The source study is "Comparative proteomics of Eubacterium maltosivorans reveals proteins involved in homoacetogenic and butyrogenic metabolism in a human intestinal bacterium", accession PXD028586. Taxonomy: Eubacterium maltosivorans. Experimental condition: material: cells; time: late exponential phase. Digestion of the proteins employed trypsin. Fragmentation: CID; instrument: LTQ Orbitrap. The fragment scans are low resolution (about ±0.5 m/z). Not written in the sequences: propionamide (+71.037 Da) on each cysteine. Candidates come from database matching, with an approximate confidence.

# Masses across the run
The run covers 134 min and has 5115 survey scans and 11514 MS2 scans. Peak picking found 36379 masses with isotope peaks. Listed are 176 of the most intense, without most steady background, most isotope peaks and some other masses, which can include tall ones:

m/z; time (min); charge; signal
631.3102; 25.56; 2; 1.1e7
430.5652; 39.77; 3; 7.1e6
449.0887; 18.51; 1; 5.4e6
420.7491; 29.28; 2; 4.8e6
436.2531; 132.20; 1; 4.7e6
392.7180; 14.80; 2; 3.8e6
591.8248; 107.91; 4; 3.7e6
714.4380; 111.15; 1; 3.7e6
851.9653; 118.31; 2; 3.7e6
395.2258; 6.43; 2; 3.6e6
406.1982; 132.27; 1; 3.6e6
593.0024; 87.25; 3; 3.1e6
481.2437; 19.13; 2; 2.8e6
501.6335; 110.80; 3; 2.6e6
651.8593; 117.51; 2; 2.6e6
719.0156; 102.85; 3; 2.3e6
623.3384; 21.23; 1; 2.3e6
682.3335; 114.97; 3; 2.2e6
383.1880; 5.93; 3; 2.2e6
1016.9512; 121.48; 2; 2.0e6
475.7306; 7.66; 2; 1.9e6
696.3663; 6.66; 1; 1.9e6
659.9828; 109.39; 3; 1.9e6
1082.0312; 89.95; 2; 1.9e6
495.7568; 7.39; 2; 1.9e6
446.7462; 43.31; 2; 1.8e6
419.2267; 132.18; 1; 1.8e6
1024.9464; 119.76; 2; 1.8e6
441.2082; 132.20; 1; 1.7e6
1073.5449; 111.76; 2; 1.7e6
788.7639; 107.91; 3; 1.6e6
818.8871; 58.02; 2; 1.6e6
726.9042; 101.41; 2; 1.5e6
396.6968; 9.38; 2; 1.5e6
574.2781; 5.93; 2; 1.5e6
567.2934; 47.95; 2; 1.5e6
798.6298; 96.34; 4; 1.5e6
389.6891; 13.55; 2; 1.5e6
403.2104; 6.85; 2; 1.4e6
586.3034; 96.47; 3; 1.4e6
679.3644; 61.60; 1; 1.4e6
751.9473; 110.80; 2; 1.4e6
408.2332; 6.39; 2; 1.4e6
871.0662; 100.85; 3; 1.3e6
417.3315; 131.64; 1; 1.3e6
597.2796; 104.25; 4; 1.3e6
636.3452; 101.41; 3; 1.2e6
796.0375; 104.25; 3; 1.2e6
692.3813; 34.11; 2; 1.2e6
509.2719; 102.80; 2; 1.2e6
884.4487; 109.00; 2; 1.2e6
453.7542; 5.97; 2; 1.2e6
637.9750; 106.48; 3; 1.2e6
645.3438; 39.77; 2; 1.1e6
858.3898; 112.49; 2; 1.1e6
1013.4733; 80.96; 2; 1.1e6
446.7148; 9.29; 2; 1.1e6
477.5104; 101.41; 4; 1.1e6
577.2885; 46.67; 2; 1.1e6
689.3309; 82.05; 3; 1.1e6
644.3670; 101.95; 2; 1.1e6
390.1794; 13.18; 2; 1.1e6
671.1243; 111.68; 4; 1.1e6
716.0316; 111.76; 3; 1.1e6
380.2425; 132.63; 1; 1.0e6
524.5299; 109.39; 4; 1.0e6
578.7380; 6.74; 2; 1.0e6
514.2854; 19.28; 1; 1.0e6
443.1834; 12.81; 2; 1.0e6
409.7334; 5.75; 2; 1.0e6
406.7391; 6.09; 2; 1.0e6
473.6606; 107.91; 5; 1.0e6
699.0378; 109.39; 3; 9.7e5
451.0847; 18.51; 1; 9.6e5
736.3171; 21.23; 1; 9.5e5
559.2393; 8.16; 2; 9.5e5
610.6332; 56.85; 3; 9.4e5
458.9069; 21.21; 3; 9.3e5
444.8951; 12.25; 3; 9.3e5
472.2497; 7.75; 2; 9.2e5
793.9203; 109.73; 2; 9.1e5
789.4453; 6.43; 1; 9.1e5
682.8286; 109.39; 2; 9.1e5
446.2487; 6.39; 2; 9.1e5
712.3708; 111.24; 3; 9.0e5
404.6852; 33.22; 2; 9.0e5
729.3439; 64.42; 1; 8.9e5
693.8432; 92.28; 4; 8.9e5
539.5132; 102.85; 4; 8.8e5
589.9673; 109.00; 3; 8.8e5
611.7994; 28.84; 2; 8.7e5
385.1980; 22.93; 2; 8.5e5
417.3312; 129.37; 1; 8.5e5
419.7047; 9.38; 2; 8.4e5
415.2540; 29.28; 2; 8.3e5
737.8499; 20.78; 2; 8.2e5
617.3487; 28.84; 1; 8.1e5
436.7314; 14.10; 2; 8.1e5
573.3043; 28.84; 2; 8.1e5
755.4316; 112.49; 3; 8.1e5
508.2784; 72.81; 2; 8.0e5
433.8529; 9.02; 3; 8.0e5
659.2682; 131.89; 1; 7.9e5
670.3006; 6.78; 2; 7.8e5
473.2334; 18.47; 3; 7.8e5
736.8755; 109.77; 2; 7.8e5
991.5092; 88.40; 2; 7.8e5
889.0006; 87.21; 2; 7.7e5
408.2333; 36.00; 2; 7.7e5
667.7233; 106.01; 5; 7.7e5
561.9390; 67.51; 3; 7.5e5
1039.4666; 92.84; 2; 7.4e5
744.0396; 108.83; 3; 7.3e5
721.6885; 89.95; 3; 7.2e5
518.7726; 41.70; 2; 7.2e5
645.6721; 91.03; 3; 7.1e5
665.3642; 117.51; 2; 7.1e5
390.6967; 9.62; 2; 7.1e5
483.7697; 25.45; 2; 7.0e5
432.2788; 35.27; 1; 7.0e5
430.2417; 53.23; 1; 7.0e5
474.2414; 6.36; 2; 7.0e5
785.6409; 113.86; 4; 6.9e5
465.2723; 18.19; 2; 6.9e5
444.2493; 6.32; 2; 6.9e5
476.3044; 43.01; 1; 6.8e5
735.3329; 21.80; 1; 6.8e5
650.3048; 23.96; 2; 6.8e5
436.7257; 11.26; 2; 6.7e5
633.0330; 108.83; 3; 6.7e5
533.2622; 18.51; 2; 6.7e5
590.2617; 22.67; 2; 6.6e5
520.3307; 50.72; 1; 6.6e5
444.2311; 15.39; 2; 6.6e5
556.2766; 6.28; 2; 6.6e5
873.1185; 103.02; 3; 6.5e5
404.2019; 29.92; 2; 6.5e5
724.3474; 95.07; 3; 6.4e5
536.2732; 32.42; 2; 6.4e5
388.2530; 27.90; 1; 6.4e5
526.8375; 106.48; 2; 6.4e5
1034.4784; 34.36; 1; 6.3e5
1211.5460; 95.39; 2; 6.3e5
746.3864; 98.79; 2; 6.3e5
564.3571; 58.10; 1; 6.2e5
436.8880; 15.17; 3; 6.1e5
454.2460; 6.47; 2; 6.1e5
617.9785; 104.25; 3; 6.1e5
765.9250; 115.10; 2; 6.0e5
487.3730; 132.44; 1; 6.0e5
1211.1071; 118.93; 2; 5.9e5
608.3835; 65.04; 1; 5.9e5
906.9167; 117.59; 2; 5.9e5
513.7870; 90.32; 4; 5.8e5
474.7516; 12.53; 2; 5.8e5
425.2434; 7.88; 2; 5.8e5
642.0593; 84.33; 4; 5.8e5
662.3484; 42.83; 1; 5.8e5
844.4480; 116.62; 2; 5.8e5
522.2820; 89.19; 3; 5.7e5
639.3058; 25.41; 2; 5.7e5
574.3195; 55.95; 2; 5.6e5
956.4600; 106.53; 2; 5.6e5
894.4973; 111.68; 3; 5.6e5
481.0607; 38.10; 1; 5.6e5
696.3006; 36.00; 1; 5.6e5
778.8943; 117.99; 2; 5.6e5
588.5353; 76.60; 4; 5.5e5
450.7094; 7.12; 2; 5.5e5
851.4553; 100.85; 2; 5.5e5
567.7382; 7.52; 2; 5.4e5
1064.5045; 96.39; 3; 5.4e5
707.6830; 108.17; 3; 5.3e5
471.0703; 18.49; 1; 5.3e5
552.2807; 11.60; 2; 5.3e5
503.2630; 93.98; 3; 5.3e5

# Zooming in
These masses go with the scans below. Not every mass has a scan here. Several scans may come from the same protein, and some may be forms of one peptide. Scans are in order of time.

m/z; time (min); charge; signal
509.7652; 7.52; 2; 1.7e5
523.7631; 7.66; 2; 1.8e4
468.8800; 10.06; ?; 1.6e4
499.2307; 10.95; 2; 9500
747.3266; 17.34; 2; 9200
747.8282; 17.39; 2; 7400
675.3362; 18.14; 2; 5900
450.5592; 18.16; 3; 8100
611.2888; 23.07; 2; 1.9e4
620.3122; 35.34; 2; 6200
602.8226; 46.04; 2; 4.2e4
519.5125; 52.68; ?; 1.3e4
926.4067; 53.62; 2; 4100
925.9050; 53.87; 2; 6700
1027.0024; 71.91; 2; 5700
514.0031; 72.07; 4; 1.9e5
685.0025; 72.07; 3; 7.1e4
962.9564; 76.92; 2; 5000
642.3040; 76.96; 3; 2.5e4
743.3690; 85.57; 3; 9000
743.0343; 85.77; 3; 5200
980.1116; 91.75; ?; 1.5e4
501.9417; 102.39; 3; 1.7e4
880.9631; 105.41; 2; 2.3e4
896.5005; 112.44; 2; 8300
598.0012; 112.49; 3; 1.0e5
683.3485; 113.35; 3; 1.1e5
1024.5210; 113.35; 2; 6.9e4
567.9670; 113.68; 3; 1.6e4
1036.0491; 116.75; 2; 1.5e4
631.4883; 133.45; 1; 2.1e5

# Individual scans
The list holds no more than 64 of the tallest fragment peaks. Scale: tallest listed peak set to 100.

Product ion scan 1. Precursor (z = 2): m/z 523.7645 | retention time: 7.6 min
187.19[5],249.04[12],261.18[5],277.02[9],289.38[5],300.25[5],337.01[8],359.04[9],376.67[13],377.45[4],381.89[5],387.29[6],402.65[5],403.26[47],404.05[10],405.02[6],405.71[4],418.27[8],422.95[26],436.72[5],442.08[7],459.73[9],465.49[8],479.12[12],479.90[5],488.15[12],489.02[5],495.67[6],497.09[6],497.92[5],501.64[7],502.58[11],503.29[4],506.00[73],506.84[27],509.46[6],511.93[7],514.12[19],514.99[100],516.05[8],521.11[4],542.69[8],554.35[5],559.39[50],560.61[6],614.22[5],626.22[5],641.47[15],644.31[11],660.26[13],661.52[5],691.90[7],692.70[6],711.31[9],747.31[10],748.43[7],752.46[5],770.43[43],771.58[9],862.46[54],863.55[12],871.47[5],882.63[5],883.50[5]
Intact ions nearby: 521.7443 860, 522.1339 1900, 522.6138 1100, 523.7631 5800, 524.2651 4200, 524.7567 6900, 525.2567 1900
Putative peptide: LADSTGVNNR - 0.99
Protein: Peptidase C1A papain C-terminal domain-containing protein (CPZ25_011435, A0A4P9C8T0)
Explained peaks:
b3+	300.25
b4+	387.29
y3+	403.26
y8-H2O++	422.95
b5+	488.15
b5+ 13C	489.02
parent-H2O++	514.99
y5+	559.39
b7+	644.31
y6+	660.26
y7+	747.31
y8+	862.46
y8+ 13C	863.55

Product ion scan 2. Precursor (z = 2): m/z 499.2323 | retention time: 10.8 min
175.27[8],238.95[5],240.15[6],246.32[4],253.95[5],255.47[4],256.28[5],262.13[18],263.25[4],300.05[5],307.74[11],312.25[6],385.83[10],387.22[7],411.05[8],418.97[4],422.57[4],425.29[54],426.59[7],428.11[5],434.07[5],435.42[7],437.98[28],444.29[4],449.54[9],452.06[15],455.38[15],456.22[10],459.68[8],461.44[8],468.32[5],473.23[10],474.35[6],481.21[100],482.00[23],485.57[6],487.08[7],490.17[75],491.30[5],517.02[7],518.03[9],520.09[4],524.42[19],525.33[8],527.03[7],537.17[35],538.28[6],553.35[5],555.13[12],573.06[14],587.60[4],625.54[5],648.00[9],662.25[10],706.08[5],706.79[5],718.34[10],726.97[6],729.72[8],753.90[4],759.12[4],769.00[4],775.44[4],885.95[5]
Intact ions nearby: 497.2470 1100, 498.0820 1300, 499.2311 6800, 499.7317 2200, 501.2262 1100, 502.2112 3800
Putative peptide: EGEGTVYSR - 0.99
Protein: Uncharacterized protein (CPZ25_006420, A0A4P9C8J0)
Explained peaks:
y1+	175.27
y2+	262.13
y3+	425.29
parent-H2O++	490.17
y4+	524.42
y4+ 13C	525.33
y5+	625.54
b7-H2O+	718.34

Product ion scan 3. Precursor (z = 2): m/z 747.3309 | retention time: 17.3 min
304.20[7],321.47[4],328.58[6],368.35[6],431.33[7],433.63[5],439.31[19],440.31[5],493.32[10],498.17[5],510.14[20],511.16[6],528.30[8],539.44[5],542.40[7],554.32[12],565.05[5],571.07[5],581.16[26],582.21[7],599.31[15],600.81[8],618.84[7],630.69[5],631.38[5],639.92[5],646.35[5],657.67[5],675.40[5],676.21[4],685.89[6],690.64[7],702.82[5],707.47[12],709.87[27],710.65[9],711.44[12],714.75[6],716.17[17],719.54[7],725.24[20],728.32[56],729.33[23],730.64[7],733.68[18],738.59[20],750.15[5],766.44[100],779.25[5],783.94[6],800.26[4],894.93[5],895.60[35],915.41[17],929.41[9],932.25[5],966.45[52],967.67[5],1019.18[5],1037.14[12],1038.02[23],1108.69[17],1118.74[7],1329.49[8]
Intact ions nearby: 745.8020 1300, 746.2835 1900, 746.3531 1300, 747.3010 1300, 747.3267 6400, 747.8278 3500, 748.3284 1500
Putative peptide: EGAQAAAEPDYSER - 0.99
Protein: Peptidase C1A papain C-terminal domain-containing protein (CPZ25_011435, A0A4P9C8T0)
Explained peaks:
y2+	304.20
b4-H2O+	368.35
b5-H2O+ or y7-H2O++	439.31
b6-H2O+ or y9-H2O++	510.14
b6+	528.30
y4+	554.32
b7+	599.31
y11++	618.84
b8-NH3+	711.44
b8+	728.32
b8+ 13C	729.33
parent-H2O++	738.59
y6+	766.44
y7+	895.60
y8+	966.45
y10+	1108.69

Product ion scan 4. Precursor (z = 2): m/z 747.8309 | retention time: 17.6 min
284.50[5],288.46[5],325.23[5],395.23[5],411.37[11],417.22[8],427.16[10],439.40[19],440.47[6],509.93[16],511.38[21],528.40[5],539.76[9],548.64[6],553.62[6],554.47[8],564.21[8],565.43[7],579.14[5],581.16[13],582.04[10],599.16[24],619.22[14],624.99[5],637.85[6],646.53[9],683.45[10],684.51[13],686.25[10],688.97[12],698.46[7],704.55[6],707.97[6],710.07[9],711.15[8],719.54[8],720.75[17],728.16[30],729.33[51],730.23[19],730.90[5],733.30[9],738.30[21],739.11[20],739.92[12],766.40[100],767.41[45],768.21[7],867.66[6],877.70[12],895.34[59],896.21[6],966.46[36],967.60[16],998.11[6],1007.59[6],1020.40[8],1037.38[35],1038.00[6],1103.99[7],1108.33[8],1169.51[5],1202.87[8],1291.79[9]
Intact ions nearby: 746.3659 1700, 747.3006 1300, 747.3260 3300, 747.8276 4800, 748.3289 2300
Putative peptide: EGAQAAAEPDYSER with an M+1 precursor - 0.99
Protein: Peptidase C1A papain C-terminal domain-containing protein (CPZ25_011435, A0A4P9C8T0)
Explained peaks:
b6+	528.40
b7-H2O+	581.16
b7+	599.16
b8+	728.16
parent-H2O++	738.30
y6+	766.40
y6+ 13C	767.41
y7+	895.34
y7+ 13C	896.21
y8+	966.46
y8+ 13C	967.60
y9-NH3+	1020.40
y9+	1037.38
y10+	1108.33

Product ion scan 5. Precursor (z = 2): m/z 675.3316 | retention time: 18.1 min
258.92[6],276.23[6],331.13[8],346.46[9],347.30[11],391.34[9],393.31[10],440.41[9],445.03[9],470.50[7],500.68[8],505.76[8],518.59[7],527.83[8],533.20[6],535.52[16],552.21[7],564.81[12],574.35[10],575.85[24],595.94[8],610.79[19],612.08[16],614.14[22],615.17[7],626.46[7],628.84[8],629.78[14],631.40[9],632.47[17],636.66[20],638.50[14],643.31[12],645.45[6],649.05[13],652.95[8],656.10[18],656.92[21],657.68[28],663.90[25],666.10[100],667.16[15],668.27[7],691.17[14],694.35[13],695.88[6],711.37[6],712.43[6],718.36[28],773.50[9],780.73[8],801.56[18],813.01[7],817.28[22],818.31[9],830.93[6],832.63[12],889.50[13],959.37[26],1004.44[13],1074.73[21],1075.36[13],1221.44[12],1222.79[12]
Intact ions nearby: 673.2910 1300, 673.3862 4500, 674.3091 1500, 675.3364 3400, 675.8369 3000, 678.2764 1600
Putative peptide: KFDAAVAEGDQAK - 0.90
Protein: Small ribosomal subunit protein bS20 (rpsT, A0A4P9CCE3)
Explained peaks:
b2+	276.23
y3+	346.46
b3+	391.34
b5+	533.20
b6+	632.47
parent-H2O++	666.10
y7+	718.36
y8+	817.28
y8+ 13C	818.31
b8+	832.63
b9+	889.50
y10+	959.37
b10+	1004.44
y11+	1074.73
y12+	1221.44

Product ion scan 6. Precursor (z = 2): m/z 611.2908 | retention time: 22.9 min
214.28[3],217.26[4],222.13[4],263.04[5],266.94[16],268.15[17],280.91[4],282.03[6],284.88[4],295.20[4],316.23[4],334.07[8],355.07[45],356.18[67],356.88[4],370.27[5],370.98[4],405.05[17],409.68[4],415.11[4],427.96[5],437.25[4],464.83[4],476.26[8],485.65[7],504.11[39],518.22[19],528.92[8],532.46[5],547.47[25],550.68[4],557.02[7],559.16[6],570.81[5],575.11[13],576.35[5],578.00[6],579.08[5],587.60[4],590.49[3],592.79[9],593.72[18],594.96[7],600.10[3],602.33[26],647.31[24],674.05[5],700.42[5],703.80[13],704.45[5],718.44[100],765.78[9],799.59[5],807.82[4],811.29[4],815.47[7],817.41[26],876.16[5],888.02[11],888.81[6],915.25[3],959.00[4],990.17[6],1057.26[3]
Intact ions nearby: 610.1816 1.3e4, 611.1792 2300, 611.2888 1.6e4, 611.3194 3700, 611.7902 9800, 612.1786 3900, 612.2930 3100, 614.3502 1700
Relative to scan 5, the neutral mass is about 128.08 Da lighter. Recurring here: scan 5's y7+ and y8+. Shifted by that mass: that scan's b3+ to 263.04 (b2+ here), b5+ to 405.05 (b4+ here), b6+ to 504.11 (b5+ here), b8+ to 704.45 (b7+ here).
Putative peptide: FDAAVAEGDQAK - 0.99
Protein: Small ribosomal subunit protein bS20 (rpsT, A0A4P9CCE3)
Explained peaks:
b2+	263.04
b3+	334.07
b4+	405.05
a5+	476.26
b5+	504.11
y5+	518.22
y11-H2O++	528.92
b6+	575.11
parent-H2O++	602.33
y6+	647.31
b7+	704.45
y7+	718.44
y8+	817.41

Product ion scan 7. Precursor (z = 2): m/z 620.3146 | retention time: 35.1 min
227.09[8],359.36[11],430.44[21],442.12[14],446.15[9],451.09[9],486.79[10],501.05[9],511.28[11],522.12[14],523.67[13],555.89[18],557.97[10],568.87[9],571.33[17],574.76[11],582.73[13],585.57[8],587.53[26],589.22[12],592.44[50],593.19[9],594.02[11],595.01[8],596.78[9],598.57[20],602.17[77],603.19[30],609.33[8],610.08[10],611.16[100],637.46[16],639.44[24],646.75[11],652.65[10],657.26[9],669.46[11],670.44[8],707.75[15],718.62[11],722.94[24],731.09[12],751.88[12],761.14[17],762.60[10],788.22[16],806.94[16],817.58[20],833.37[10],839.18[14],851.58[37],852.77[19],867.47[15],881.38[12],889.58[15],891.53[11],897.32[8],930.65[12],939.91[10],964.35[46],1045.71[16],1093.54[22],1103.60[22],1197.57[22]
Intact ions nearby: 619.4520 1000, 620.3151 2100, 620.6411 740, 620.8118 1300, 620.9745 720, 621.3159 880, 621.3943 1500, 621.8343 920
Putative peptide: HGDIVEAEIEK - 0.99
Protein: FAA hydrolase family protein (CPZ25_011075, A0A4P9C8E9)
Explained peaks:
y9++	523.67
parent-H2O++	611.16
y6+	718.62
y7+	817.58
b8+	851.58
b8+ 13C	852.77
y8+	930.65
b9+	964.35
y9+	1045.71
b10+	1093.54

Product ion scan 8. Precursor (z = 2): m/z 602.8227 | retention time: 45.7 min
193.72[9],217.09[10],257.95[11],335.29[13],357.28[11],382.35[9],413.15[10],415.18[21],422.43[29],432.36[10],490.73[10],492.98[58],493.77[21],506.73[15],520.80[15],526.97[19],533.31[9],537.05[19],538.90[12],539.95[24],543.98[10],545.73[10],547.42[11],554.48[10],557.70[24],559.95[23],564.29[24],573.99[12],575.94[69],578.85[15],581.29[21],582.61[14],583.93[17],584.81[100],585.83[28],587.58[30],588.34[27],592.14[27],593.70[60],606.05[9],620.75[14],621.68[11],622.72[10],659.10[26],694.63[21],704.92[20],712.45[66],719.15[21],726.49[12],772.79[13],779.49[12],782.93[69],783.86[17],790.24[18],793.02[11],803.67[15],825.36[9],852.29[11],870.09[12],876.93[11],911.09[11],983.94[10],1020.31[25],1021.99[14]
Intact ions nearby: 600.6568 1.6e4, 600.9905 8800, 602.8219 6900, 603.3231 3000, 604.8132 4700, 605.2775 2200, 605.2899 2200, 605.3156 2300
Putative peptide: LADDALIASTSK - 0.99
Protein: FAA hydrolase family protein (CPZ25_011075, A0A4P9C8E9)
Explained peaks:
b4+	415.18
y5+	492.98
parent-H2O++	593.70
y6+	606.05
b7+	712.45
y7+	719.15
y8+	790.24
b9-H2O+	852.29
b9+	870.09
y10+	1020.31

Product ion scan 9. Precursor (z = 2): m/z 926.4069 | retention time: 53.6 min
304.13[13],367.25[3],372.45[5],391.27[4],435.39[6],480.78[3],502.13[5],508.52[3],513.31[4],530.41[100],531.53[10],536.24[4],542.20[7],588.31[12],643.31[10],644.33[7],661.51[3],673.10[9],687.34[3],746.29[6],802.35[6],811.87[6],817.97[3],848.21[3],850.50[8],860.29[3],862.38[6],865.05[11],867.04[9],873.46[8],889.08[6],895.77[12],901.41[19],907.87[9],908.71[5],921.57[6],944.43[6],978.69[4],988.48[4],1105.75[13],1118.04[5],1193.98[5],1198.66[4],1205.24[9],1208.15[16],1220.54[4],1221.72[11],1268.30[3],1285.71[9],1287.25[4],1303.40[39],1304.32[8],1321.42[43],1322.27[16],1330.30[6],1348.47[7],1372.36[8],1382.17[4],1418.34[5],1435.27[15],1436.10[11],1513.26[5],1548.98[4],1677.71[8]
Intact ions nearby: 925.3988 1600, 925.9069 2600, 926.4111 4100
Putative peptide: SVSAASQDTMDDLPEER with an M+1 precursor - 0.99
Protein: Uncharacterized protein (CPZ25_014020, A0A4P9C9X4)
Explained peaks:
y2+	304.13
y4-NH3+	513.31
y4+	530.41
y4+ 13C	531.53
y5+	643.31
b8+	746.29
y7+	873.46
y9+	1105.75
y10+	1220.54
b13-H2O+	1303.40
b13-H2O+ 13C	1304.32
b13+	1321.42
b13+ 13C	1322.27
y11+	1348.47

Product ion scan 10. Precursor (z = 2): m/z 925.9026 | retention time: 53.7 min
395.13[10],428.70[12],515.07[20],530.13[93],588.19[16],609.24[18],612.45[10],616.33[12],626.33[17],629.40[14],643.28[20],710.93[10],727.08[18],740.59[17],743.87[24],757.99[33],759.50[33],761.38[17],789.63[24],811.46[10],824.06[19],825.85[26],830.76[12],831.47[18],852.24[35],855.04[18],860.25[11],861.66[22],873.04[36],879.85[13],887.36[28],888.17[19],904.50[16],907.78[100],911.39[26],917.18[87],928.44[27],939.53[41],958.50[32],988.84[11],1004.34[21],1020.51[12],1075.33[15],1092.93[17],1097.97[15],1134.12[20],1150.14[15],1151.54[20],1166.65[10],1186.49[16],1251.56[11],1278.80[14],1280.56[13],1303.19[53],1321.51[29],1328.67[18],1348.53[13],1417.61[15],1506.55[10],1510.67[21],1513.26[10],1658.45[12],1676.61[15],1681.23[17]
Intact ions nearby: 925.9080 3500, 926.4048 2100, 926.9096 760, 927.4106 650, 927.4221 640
Putative peptide: SVSAASQDTMDDLPEER - 0.99
Protein: Uncharacterized protein (CPZ25_014020, A0A4P9C9X4)
Explained peaks:
y4+	530.13
y5+	643.28
parent-H2O++	917.18
y8+	1004.34
b11-H2O+	1075.33
b13+	1321.51
y11+	1348.53
y13+	1506.55
b16+	1676.61

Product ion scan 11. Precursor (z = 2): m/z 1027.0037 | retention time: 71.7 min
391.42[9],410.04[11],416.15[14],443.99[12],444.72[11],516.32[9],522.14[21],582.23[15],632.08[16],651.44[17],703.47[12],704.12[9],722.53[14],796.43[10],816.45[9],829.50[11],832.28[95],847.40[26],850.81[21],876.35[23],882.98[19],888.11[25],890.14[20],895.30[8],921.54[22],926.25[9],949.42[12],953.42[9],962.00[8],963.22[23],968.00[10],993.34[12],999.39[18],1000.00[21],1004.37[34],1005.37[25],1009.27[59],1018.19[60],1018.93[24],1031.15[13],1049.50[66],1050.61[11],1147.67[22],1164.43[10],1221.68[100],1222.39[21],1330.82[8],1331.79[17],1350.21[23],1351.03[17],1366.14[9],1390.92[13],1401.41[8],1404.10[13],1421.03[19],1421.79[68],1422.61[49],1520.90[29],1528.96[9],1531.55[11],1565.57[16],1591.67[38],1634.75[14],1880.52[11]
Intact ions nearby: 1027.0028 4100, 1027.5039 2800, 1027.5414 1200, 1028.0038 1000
Relative to scan 5, this peptide measures about 703.34 Da heavier. The peaks in common include that scan's b6+, b8+ and b10+. Shifted by that mass: scan 5's y3+ to 1049.50 (y9+ here), y7+ to 1421.79 (y13+ here), y8+ to 1520.90 (y14+ here).
Putative peptide: KFDAAVAEGDQAKAEEAFR - 0.99
Protein: Small ribosomal subunit protein bS20 (rpsT, A0A4P9CCE3)
Explained peaks:
b4-H2O+	443.99
b5-NH3+ or y9-H2O++	516.32
y4+	522.14
b6+	632.08
y5+	651.44
b7+	703.47
y6+	722.53
y15++	796.43
b8+	832.28
y8+	921.54
y18++	963.22
b10+	1004.37
b10+ 13C	1005.37
parent-H2O++	1018.19
y9+	1049.50
y9+ 13C	1050.61
y10+	1164.43
y11+	1221.68
b13+	1331.79
y13+	1421.79
y13+ 13C	1422.61
y14+	1520.90
b15+	1531.55
y15+	1591.67

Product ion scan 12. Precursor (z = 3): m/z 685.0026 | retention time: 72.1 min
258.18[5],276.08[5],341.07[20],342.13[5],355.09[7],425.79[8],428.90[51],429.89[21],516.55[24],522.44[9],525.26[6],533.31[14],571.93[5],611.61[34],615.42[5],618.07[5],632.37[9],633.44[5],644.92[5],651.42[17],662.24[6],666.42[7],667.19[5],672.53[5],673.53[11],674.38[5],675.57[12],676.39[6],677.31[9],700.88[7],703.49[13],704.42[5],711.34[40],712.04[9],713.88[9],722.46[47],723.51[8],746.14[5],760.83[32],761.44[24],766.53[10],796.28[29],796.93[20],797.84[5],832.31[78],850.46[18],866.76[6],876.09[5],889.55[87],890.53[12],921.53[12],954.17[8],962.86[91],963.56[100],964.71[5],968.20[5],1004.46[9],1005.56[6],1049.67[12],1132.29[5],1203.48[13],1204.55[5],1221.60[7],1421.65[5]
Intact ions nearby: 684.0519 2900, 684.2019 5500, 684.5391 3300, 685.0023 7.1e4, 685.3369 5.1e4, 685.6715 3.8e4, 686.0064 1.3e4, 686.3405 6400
The same neutral mass as scan 11, in a different charge state and at about the same time. Recurring here: scan 11's y5+, y6+, y8+, y9+, y11+, y13+, y15++ and y18++.
Putative peptide: KFDAAVAEGDQAKAEEAFR - 0.99
Protein: Small ribosomal subunit protein bS20 (rpsT, A0A4P9CCE3)
Explained peaks:
y7++	425.79
y9-H2O++	516.55
y4+	522.44
y9++	525.26
b5+	533.31
y11++	611.61
b6-NH3+	615.42
b6+	632.37
y5+	651.42
b13++	666.42
b7+	703.49
y13++	711.34
y6+	722.46
y6+ 13C	723.51
y14++	760.83
b15++	766.53
y15++	796.28
y16++	832.31
y7+	850.46
b17++	866.76
b9+ or y17++	889.55
y8+	921.53
y18-H2O++	954.17
y18++	962.86
b10+	1004.46
b10+ 13C	1005.56
y9+	1049.67
y11+	1221.60
y13+	1421.65

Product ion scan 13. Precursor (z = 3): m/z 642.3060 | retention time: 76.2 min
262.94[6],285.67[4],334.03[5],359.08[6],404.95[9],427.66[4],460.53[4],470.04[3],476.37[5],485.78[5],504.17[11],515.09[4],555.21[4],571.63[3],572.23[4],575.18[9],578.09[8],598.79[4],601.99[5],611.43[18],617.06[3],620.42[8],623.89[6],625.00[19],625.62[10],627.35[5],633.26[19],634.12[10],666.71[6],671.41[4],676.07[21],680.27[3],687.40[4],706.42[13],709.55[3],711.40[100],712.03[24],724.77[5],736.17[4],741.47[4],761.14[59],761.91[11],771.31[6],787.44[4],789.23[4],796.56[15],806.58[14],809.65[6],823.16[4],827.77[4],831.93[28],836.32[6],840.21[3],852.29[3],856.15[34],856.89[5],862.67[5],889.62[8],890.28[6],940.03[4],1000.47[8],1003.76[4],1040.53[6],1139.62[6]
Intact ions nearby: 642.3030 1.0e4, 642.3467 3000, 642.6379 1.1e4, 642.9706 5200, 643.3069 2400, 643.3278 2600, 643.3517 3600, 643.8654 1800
Relative to scan 12, this peptide measures about 128.09 Da lighter. Shared peaks include scan 12's y11++, y13++, y15++ and y16++. Shifted by that mass: that scan's b5+ to 404.95 (b4+ here), b6+ to 504.17 (b5+ here), b7+ to 575.18 (b6+ here).
Putative peptide: FDAAVAEGDQAKAEEAFR - 0.99
Protein: Small ribosomal subunit protein bS20 (rpsT, A0A4P9CCE3)
Explained peaks:
b2+	262.94
b3+	334.03
b4+	404.95
b5+	504.17
b6+	575.18
y11++	611.43
y5-H2O+	633.26
y5-H2O+ 13C	634.12
y12++ or a7+	676.07
y13++	711.40
b8+ or y14++	761.14
y15++	796.56
y16++	831.93

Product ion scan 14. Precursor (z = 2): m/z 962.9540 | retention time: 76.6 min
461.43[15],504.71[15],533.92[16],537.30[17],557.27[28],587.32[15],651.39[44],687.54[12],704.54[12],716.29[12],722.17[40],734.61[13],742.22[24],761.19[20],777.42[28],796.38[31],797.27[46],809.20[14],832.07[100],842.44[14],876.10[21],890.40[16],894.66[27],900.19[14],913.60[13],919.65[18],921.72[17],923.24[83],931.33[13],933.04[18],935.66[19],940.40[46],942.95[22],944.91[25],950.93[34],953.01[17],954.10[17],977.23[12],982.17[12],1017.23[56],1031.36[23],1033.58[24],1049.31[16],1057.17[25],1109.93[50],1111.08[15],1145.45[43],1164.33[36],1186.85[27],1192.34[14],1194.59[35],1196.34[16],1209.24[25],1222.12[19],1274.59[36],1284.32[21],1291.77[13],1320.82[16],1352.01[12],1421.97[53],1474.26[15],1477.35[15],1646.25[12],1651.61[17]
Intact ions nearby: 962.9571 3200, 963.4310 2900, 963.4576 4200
Relative to scan 12, this peptide measures about 128.09 Da lighter. Recurring here: scan 12's y5+, y6+, y8+, y9+, y13+, y15++ and y16++.
Putative peptide: FDAAVAEGDQAKAEEAFR - 0.99
Protein: Small ribosomal subunit protein bS20 (rpsT, A0A4P9CCE3)
Explained peaks:
b6-H2O+	557.27
y5+	651.39
y6+	722.17
b8+	761.19
y15++	796.38
y16++	832.07
b17++ or b9+	876.10
y8+	921.72
parent-H2O++	954.10
y9+	1049.31
y10+	1164.33
b13+	1274.59
y13+	1421.97

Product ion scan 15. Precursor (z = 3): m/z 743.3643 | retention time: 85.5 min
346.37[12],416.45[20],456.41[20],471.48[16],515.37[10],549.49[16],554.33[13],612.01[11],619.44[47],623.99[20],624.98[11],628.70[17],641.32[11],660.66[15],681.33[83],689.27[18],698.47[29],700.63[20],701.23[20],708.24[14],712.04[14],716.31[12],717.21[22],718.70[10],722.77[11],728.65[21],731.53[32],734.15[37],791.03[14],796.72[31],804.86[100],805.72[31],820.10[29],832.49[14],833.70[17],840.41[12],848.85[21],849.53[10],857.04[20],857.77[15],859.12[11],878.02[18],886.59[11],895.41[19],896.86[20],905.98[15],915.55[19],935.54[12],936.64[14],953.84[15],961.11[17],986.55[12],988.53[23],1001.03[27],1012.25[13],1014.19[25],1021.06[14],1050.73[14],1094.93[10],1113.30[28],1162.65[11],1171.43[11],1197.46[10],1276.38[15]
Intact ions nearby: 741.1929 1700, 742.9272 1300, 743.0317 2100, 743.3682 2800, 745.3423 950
Putative peptide: DAPGCVLRDDPANNVYPLAR with an M+1 precursor - 0.85
Protein: Aspartate-semialdehyde dehydrogenase (asd, A0A4P9CCV5)
Explained peaks:
y4+	456.41
b5+	515.37
y5+	619.44
b12++	641.32
y18+++	681.33
b13++	698.47
b15++	804.86
y7+	832.49
y15++	857.04
b16++	886.59
y18++	1021.06

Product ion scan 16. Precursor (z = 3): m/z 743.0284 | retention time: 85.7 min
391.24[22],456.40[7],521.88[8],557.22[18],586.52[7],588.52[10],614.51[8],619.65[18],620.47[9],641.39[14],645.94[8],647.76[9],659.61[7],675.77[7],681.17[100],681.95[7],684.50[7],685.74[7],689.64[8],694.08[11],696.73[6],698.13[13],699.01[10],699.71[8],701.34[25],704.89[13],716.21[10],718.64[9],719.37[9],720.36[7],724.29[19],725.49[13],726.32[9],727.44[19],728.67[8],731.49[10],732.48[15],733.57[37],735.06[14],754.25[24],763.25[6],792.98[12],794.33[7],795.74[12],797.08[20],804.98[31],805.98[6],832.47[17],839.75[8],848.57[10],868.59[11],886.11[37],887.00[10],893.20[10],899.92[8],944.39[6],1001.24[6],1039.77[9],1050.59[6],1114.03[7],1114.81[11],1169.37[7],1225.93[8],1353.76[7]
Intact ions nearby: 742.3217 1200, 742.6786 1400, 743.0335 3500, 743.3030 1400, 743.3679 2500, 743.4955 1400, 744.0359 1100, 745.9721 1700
Putative peptide: DAPGCVLRDDPANNVYPLAR - 0.75
Protein: Aspartate-semialdehyde dehydrogenase (asd, A0A4P9CCV5), if the peptide is right
Explained peaks:
y4+	456.40
b6+	614.51
y5+	619.65
y5+ 13C	620.47
b12++	641.39
y18+++	681.17
b13-H2O++	689.64
y19+++	704.89
y6+	718.64
b7+	727.44
b15++	804.98
y7+	832.47
b16++	886.11
y16++	944.39
y10+	1114.81

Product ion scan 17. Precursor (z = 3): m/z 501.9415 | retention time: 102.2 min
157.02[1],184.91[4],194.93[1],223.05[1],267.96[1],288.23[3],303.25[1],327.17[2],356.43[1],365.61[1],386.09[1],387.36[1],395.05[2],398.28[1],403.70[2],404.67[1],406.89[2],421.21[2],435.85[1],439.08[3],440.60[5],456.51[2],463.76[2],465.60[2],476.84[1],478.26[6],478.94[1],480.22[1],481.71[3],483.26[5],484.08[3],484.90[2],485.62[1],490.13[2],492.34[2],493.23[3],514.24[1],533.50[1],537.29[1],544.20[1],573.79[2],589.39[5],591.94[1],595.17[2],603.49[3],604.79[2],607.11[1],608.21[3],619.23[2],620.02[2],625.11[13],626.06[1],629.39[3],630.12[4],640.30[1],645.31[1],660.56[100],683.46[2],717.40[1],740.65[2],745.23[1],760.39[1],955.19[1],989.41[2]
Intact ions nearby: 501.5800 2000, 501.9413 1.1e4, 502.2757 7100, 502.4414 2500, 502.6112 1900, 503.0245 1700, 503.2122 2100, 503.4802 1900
Putative peptide: no reliable match

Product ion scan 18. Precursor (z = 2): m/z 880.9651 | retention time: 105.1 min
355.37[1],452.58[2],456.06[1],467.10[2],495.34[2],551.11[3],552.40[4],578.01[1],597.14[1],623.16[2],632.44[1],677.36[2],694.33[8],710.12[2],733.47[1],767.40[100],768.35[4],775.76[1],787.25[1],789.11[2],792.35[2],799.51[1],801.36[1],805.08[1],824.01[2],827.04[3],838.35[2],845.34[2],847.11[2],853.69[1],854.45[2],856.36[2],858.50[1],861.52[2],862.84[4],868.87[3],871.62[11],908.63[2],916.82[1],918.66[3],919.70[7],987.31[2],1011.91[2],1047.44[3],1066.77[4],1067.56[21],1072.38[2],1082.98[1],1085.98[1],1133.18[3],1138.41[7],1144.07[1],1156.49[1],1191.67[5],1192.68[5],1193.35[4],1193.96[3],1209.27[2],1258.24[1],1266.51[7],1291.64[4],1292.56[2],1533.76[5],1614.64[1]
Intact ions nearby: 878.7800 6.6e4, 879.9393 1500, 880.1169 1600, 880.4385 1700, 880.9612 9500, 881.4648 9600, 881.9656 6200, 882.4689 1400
Putative peptide: NIPGLGAAPESPIYFSK - 0.90
Protein: FAA hydrolase family protein (CPZ25_011075, A0A4P9C8E9)
Explained peaks:
a5+	467.10
b5+	495.34
b6+	552.40
b7+	623.16
b8-NH3+	677.36
b8+	694.33
y15++	767.40
parent-H2O++	871.62
y9+	1067.56
y10+	1138.41
y11-H2O+	1191.67
y12+	1266.51
y15+	1533.76

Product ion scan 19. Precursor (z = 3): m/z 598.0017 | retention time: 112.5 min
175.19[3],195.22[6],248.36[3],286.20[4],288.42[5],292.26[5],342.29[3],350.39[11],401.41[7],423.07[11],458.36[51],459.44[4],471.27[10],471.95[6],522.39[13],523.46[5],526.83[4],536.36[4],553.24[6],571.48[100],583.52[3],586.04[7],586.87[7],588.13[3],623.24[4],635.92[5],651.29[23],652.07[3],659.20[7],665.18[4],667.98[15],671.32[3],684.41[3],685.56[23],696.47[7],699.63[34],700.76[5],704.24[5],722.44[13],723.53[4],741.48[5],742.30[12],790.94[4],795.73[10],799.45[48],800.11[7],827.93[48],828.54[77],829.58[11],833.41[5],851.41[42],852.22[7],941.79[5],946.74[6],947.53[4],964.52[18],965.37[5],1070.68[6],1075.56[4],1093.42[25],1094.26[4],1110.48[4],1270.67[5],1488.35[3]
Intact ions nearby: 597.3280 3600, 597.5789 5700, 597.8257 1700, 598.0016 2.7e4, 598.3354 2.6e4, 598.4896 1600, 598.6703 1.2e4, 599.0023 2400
Against scan 7, the neutral mass is about 552.37 Da heavier. The peaks in common include scan 7's b8+, b9+ and b10+. Shifted by that mass, divided by the ion's charge: scan 7's y6+ to 1270.67 (y11+ here), y9++ to 799.45 (y14++ here).
Putative peptide: HGDIVEAEIEKIGILR - 0.99
Protein: FAA hydrolase family protein (CPZ25_011075, A0A4P9C8E9)
Explained peaks:
y1+	175.19
b2+	195.22
y5++	286.20
y2+	288.42
b3-H2O+	292.26
y6++	350.39
y3+	401.41
b4+	423.07
y4+	458.36
y4+ 13C	459.44
y8++	471.27
b5+	522.39
b5+ 13C	523.46
y5+	571.48
y11++	635.92
b6+	651.29
b12++	667.98
y12++	685.56
b13++	696.47
y6+	699.63
y6+ 13C	700.76
b7+	722.44
b7+ 13C	723.53
y13++	742.30
y14++	799.45
y15++	827.93
y7+	828.54
y7+ 13C	829.58
b8-H2O+	833.41
b8+	851.41
b8+ 13C	852.22
y8+	941.79
b9+	964.52
b9+ 13C	965.37
y9+	1070.68
b10-H2O+	1075.56
b10+	1093.42
b10+ 13C	1094.26
y11+	1270.67

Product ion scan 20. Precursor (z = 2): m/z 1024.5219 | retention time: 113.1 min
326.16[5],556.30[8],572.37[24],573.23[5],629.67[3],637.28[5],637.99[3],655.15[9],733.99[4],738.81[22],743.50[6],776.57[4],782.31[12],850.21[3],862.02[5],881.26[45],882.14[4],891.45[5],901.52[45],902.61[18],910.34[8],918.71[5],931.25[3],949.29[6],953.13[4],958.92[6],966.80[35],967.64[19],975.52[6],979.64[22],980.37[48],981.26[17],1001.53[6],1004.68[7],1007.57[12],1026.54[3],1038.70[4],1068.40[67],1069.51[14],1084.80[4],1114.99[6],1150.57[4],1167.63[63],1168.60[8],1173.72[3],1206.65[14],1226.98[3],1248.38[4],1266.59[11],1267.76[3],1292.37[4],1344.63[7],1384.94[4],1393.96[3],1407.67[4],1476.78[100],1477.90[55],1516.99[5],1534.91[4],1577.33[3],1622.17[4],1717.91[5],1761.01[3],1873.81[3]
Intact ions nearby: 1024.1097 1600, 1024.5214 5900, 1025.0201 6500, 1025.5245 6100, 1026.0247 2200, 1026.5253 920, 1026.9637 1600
Putative peptide: MDPEVPLVVPEVNPEDLR - 0.99
Protein: Aspartate-semialdehyde dehydrogenase (asd, A0A4P9CCV5)
Explained peaks:
b3-H2O+	326.16
b5+	572.37
b5+ 13C	573.23
y13++	738.81
y6+	743.50
b7+	782.31
b8+	881.26
b8+ 13C	882.14
y16++	901.52
y17++	958.92
b9+	980.37
b9+ 13C	981.26
y9+	1068.40
y9+ 13C	1069.51
y10-NH3+	1150.57
y10+	1167.63
y10+ 13C	1168.60
b11+	1206.65
y11+	1266.59
y11+ 13C	1267.76
y13+	1476.78
y13+ 13C	1477.90
b16+	1761.01
b17+	1873.81

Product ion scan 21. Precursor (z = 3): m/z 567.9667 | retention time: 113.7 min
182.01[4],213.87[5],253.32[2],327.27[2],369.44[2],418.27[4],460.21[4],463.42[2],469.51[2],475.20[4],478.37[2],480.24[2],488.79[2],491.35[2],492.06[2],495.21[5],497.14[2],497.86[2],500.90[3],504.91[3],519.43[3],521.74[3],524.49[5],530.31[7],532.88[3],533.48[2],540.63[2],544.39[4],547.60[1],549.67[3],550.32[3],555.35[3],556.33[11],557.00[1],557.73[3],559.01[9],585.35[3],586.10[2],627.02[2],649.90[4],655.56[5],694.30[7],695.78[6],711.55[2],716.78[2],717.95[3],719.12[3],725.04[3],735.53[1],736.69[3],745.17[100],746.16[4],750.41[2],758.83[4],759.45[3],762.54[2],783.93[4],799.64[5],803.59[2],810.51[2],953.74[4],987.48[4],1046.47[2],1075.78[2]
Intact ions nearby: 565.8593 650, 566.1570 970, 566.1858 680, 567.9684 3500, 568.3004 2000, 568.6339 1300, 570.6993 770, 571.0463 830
Putative peptide: NVTQIVEDFDRLPR - 0.98
Protein: 2-hydroxyglutaryl-CoA dehydratase (CPZ25_003190, A0A4P9C6Y8)
Explained peaks:
b5+	556.33
y11++	694.30
y12++	745.17
b9+	1046.47

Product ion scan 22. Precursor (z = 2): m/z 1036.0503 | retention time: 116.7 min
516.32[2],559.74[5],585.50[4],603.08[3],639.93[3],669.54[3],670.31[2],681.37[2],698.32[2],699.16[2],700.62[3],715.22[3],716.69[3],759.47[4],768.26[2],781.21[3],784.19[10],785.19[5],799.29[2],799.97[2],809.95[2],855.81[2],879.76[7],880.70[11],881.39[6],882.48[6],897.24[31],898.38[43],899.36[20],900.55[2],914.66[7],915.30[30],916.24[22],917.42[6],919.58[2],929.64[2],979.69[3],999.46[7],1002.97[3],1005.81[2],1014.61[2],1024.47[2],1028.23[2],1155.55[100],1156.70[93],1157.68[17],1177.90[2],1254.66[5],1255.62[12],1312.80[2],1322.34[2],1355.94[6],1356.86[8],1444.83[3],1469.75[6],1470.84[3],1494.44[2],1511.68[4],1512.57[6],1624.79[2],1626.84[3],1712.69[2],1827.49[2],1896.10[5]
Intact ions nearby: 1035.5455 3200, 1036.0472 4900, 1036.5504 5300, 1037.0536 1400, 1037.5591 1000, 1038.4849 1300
Putative peptide: INNMEITVPEGITVLEAAR with an M+1 precursor - 0.90
Protein: Ferredoxin (CPZ25_017175, A0A4V1GME3)
Explained peaks:
b6-NH3+	698.32
b6+	715.22
y7+	759.47
b8-H2O+	897.24
b8-NH3+	898.38
b8-NH3+ 13C	899.36
b8+	915.30
b8+ 13C	916.24
y11+	1155.55
y12+	1254.66
y13+	1355.94
b14+	1511.68
b15+	1624.79
b18+	1896.10

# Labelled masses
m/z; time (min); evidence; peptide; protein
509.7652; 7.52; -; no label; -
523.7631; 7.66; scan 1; LADSTGVNNR; Peptidase C1A papain C-terminal domain-containing protein (A0A4P9C8T0)
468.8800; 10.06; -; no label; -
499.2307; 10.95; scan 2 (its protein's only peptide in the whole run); EGEGTVYSR; Uncharacterized protein (A0A4P9C8J0) (rests on one peptide)
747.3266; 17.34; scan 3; EGAQAAAEPDYSER; Peptidase C1A papain C-terminal domain-containing protein (A0A4P9C8T0)
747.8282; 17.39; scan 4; EGAQAAAEPDYSER with an M+1 precursor; Peptidase C1A papain C-terminal domain-containing protein (A0A4P9C8T0)
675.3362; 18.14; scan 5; KFDAAVAEGDQAK; rpsT
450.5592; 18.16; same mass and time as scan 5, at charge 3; KFDAAVAEGDQAK; rpsT
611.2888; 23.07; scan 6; FDAAVAEGDQAK; rpsT
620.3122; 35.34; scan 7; HGDIVEAEIEK; FAA hydrolase family protein (A0A4P9C8E9)
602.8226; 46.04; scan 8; LADDALIASTSK; FAA hydrolase family protein (A0A4P9C8E9)
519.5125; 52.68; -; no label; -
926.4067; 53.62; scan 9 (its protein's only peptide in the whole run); SVSAASQDTMDDLPEER with an M+1 precursor; Uncharacterized protein (A0A4P9C9X4) (rests on one peptide)
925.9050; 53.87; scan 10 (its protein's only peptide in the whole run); SVSAASQDTMDDLPEER; Uncharacterized protein (A0A4P9C9X4) (rests on one peptide)
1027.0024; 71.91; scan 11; KFDAAVAEGDQAKAEEAFR; rpsT
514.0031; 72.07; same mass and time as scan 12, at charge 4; KFDAAVAEGDQAKAEEAFR; rpsT
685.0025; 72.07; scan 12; KFDAAVAEGDQAKAEEAFR; rpsT
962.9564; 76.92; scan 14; FDAAVAEGDQAKAEEAFR; rpsT
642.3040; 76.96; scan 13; FDAAVAEGDQAKAEEAFR; rpsT
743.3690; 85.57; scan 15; DAPGCVLRDDPANNVYPLAR with an M+1 precursor; asd
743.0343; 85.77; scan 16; DAPGCVLRDDPANNVYPLAR (uncertain); asd, if the peptide is right
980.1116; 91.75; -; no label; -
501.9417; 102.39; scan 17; no label; -
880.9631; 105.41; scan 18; NIPGLGAAPESPIYFSK; FAA hydrolase family protein (A0A4P9C8E9)
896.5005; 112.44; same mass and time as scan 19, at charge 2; HGDIVEAEIEKIGILR; FAA hydrolase family protein (A0A4P9C8E9)
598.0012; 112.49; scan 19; HGDIVEAEIEKIGILR; FAA hydrolase family protein (A0A4P9C8E9)
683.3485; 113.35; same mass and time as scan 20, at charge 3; MDPEVPLVVPEVNPEDLR; asd
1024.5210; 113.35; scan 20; MDPEVPLVVPEVNPEDLR; asd
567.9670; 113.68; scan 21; NVTQIVEDFDRLPR; 2-hydroxyglutaryl-CoA dehydratase (A0A4P9C6Y8)
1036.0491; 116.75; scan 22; INNMEITVPEGITVLEAAR with an M+1 precursor; Ferredoxin (A0A4V1GME3)
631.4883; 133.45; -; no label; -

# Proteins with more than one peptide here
- Scans 1, 3 and 4: 2 peptides of Peptidase C1A papain C-terminal domain-containing protein (CPZ25_011435, A0A4P9C8T0). These scans cover residues 103-116 and 125-134 of its 618 residues.
- Scans 5, 6, 11, 12, 13 and 14: 4 peptides of Small ribosomal subunit protein bS20 (rpsT, A0A4P9CCE3). These scans cover residues 34-52 of its 88 residues.
- Scans 7, 8, 18 and 19: 4 peptides of FAA hydrolase family protein (CPZ25_011075, A0A4P9C8E9). These scans cover residues 48-59, 103-119 and 278-293 of its 297 residues.
- Scans 15 and 20: 2 peptides of Aspartate-semialdehyde dehydrogenase (asd, A0A4P9CCV5). These scans cover residues 102-119 and 260-279 of its 332 residues. Scan 16 may belong here too.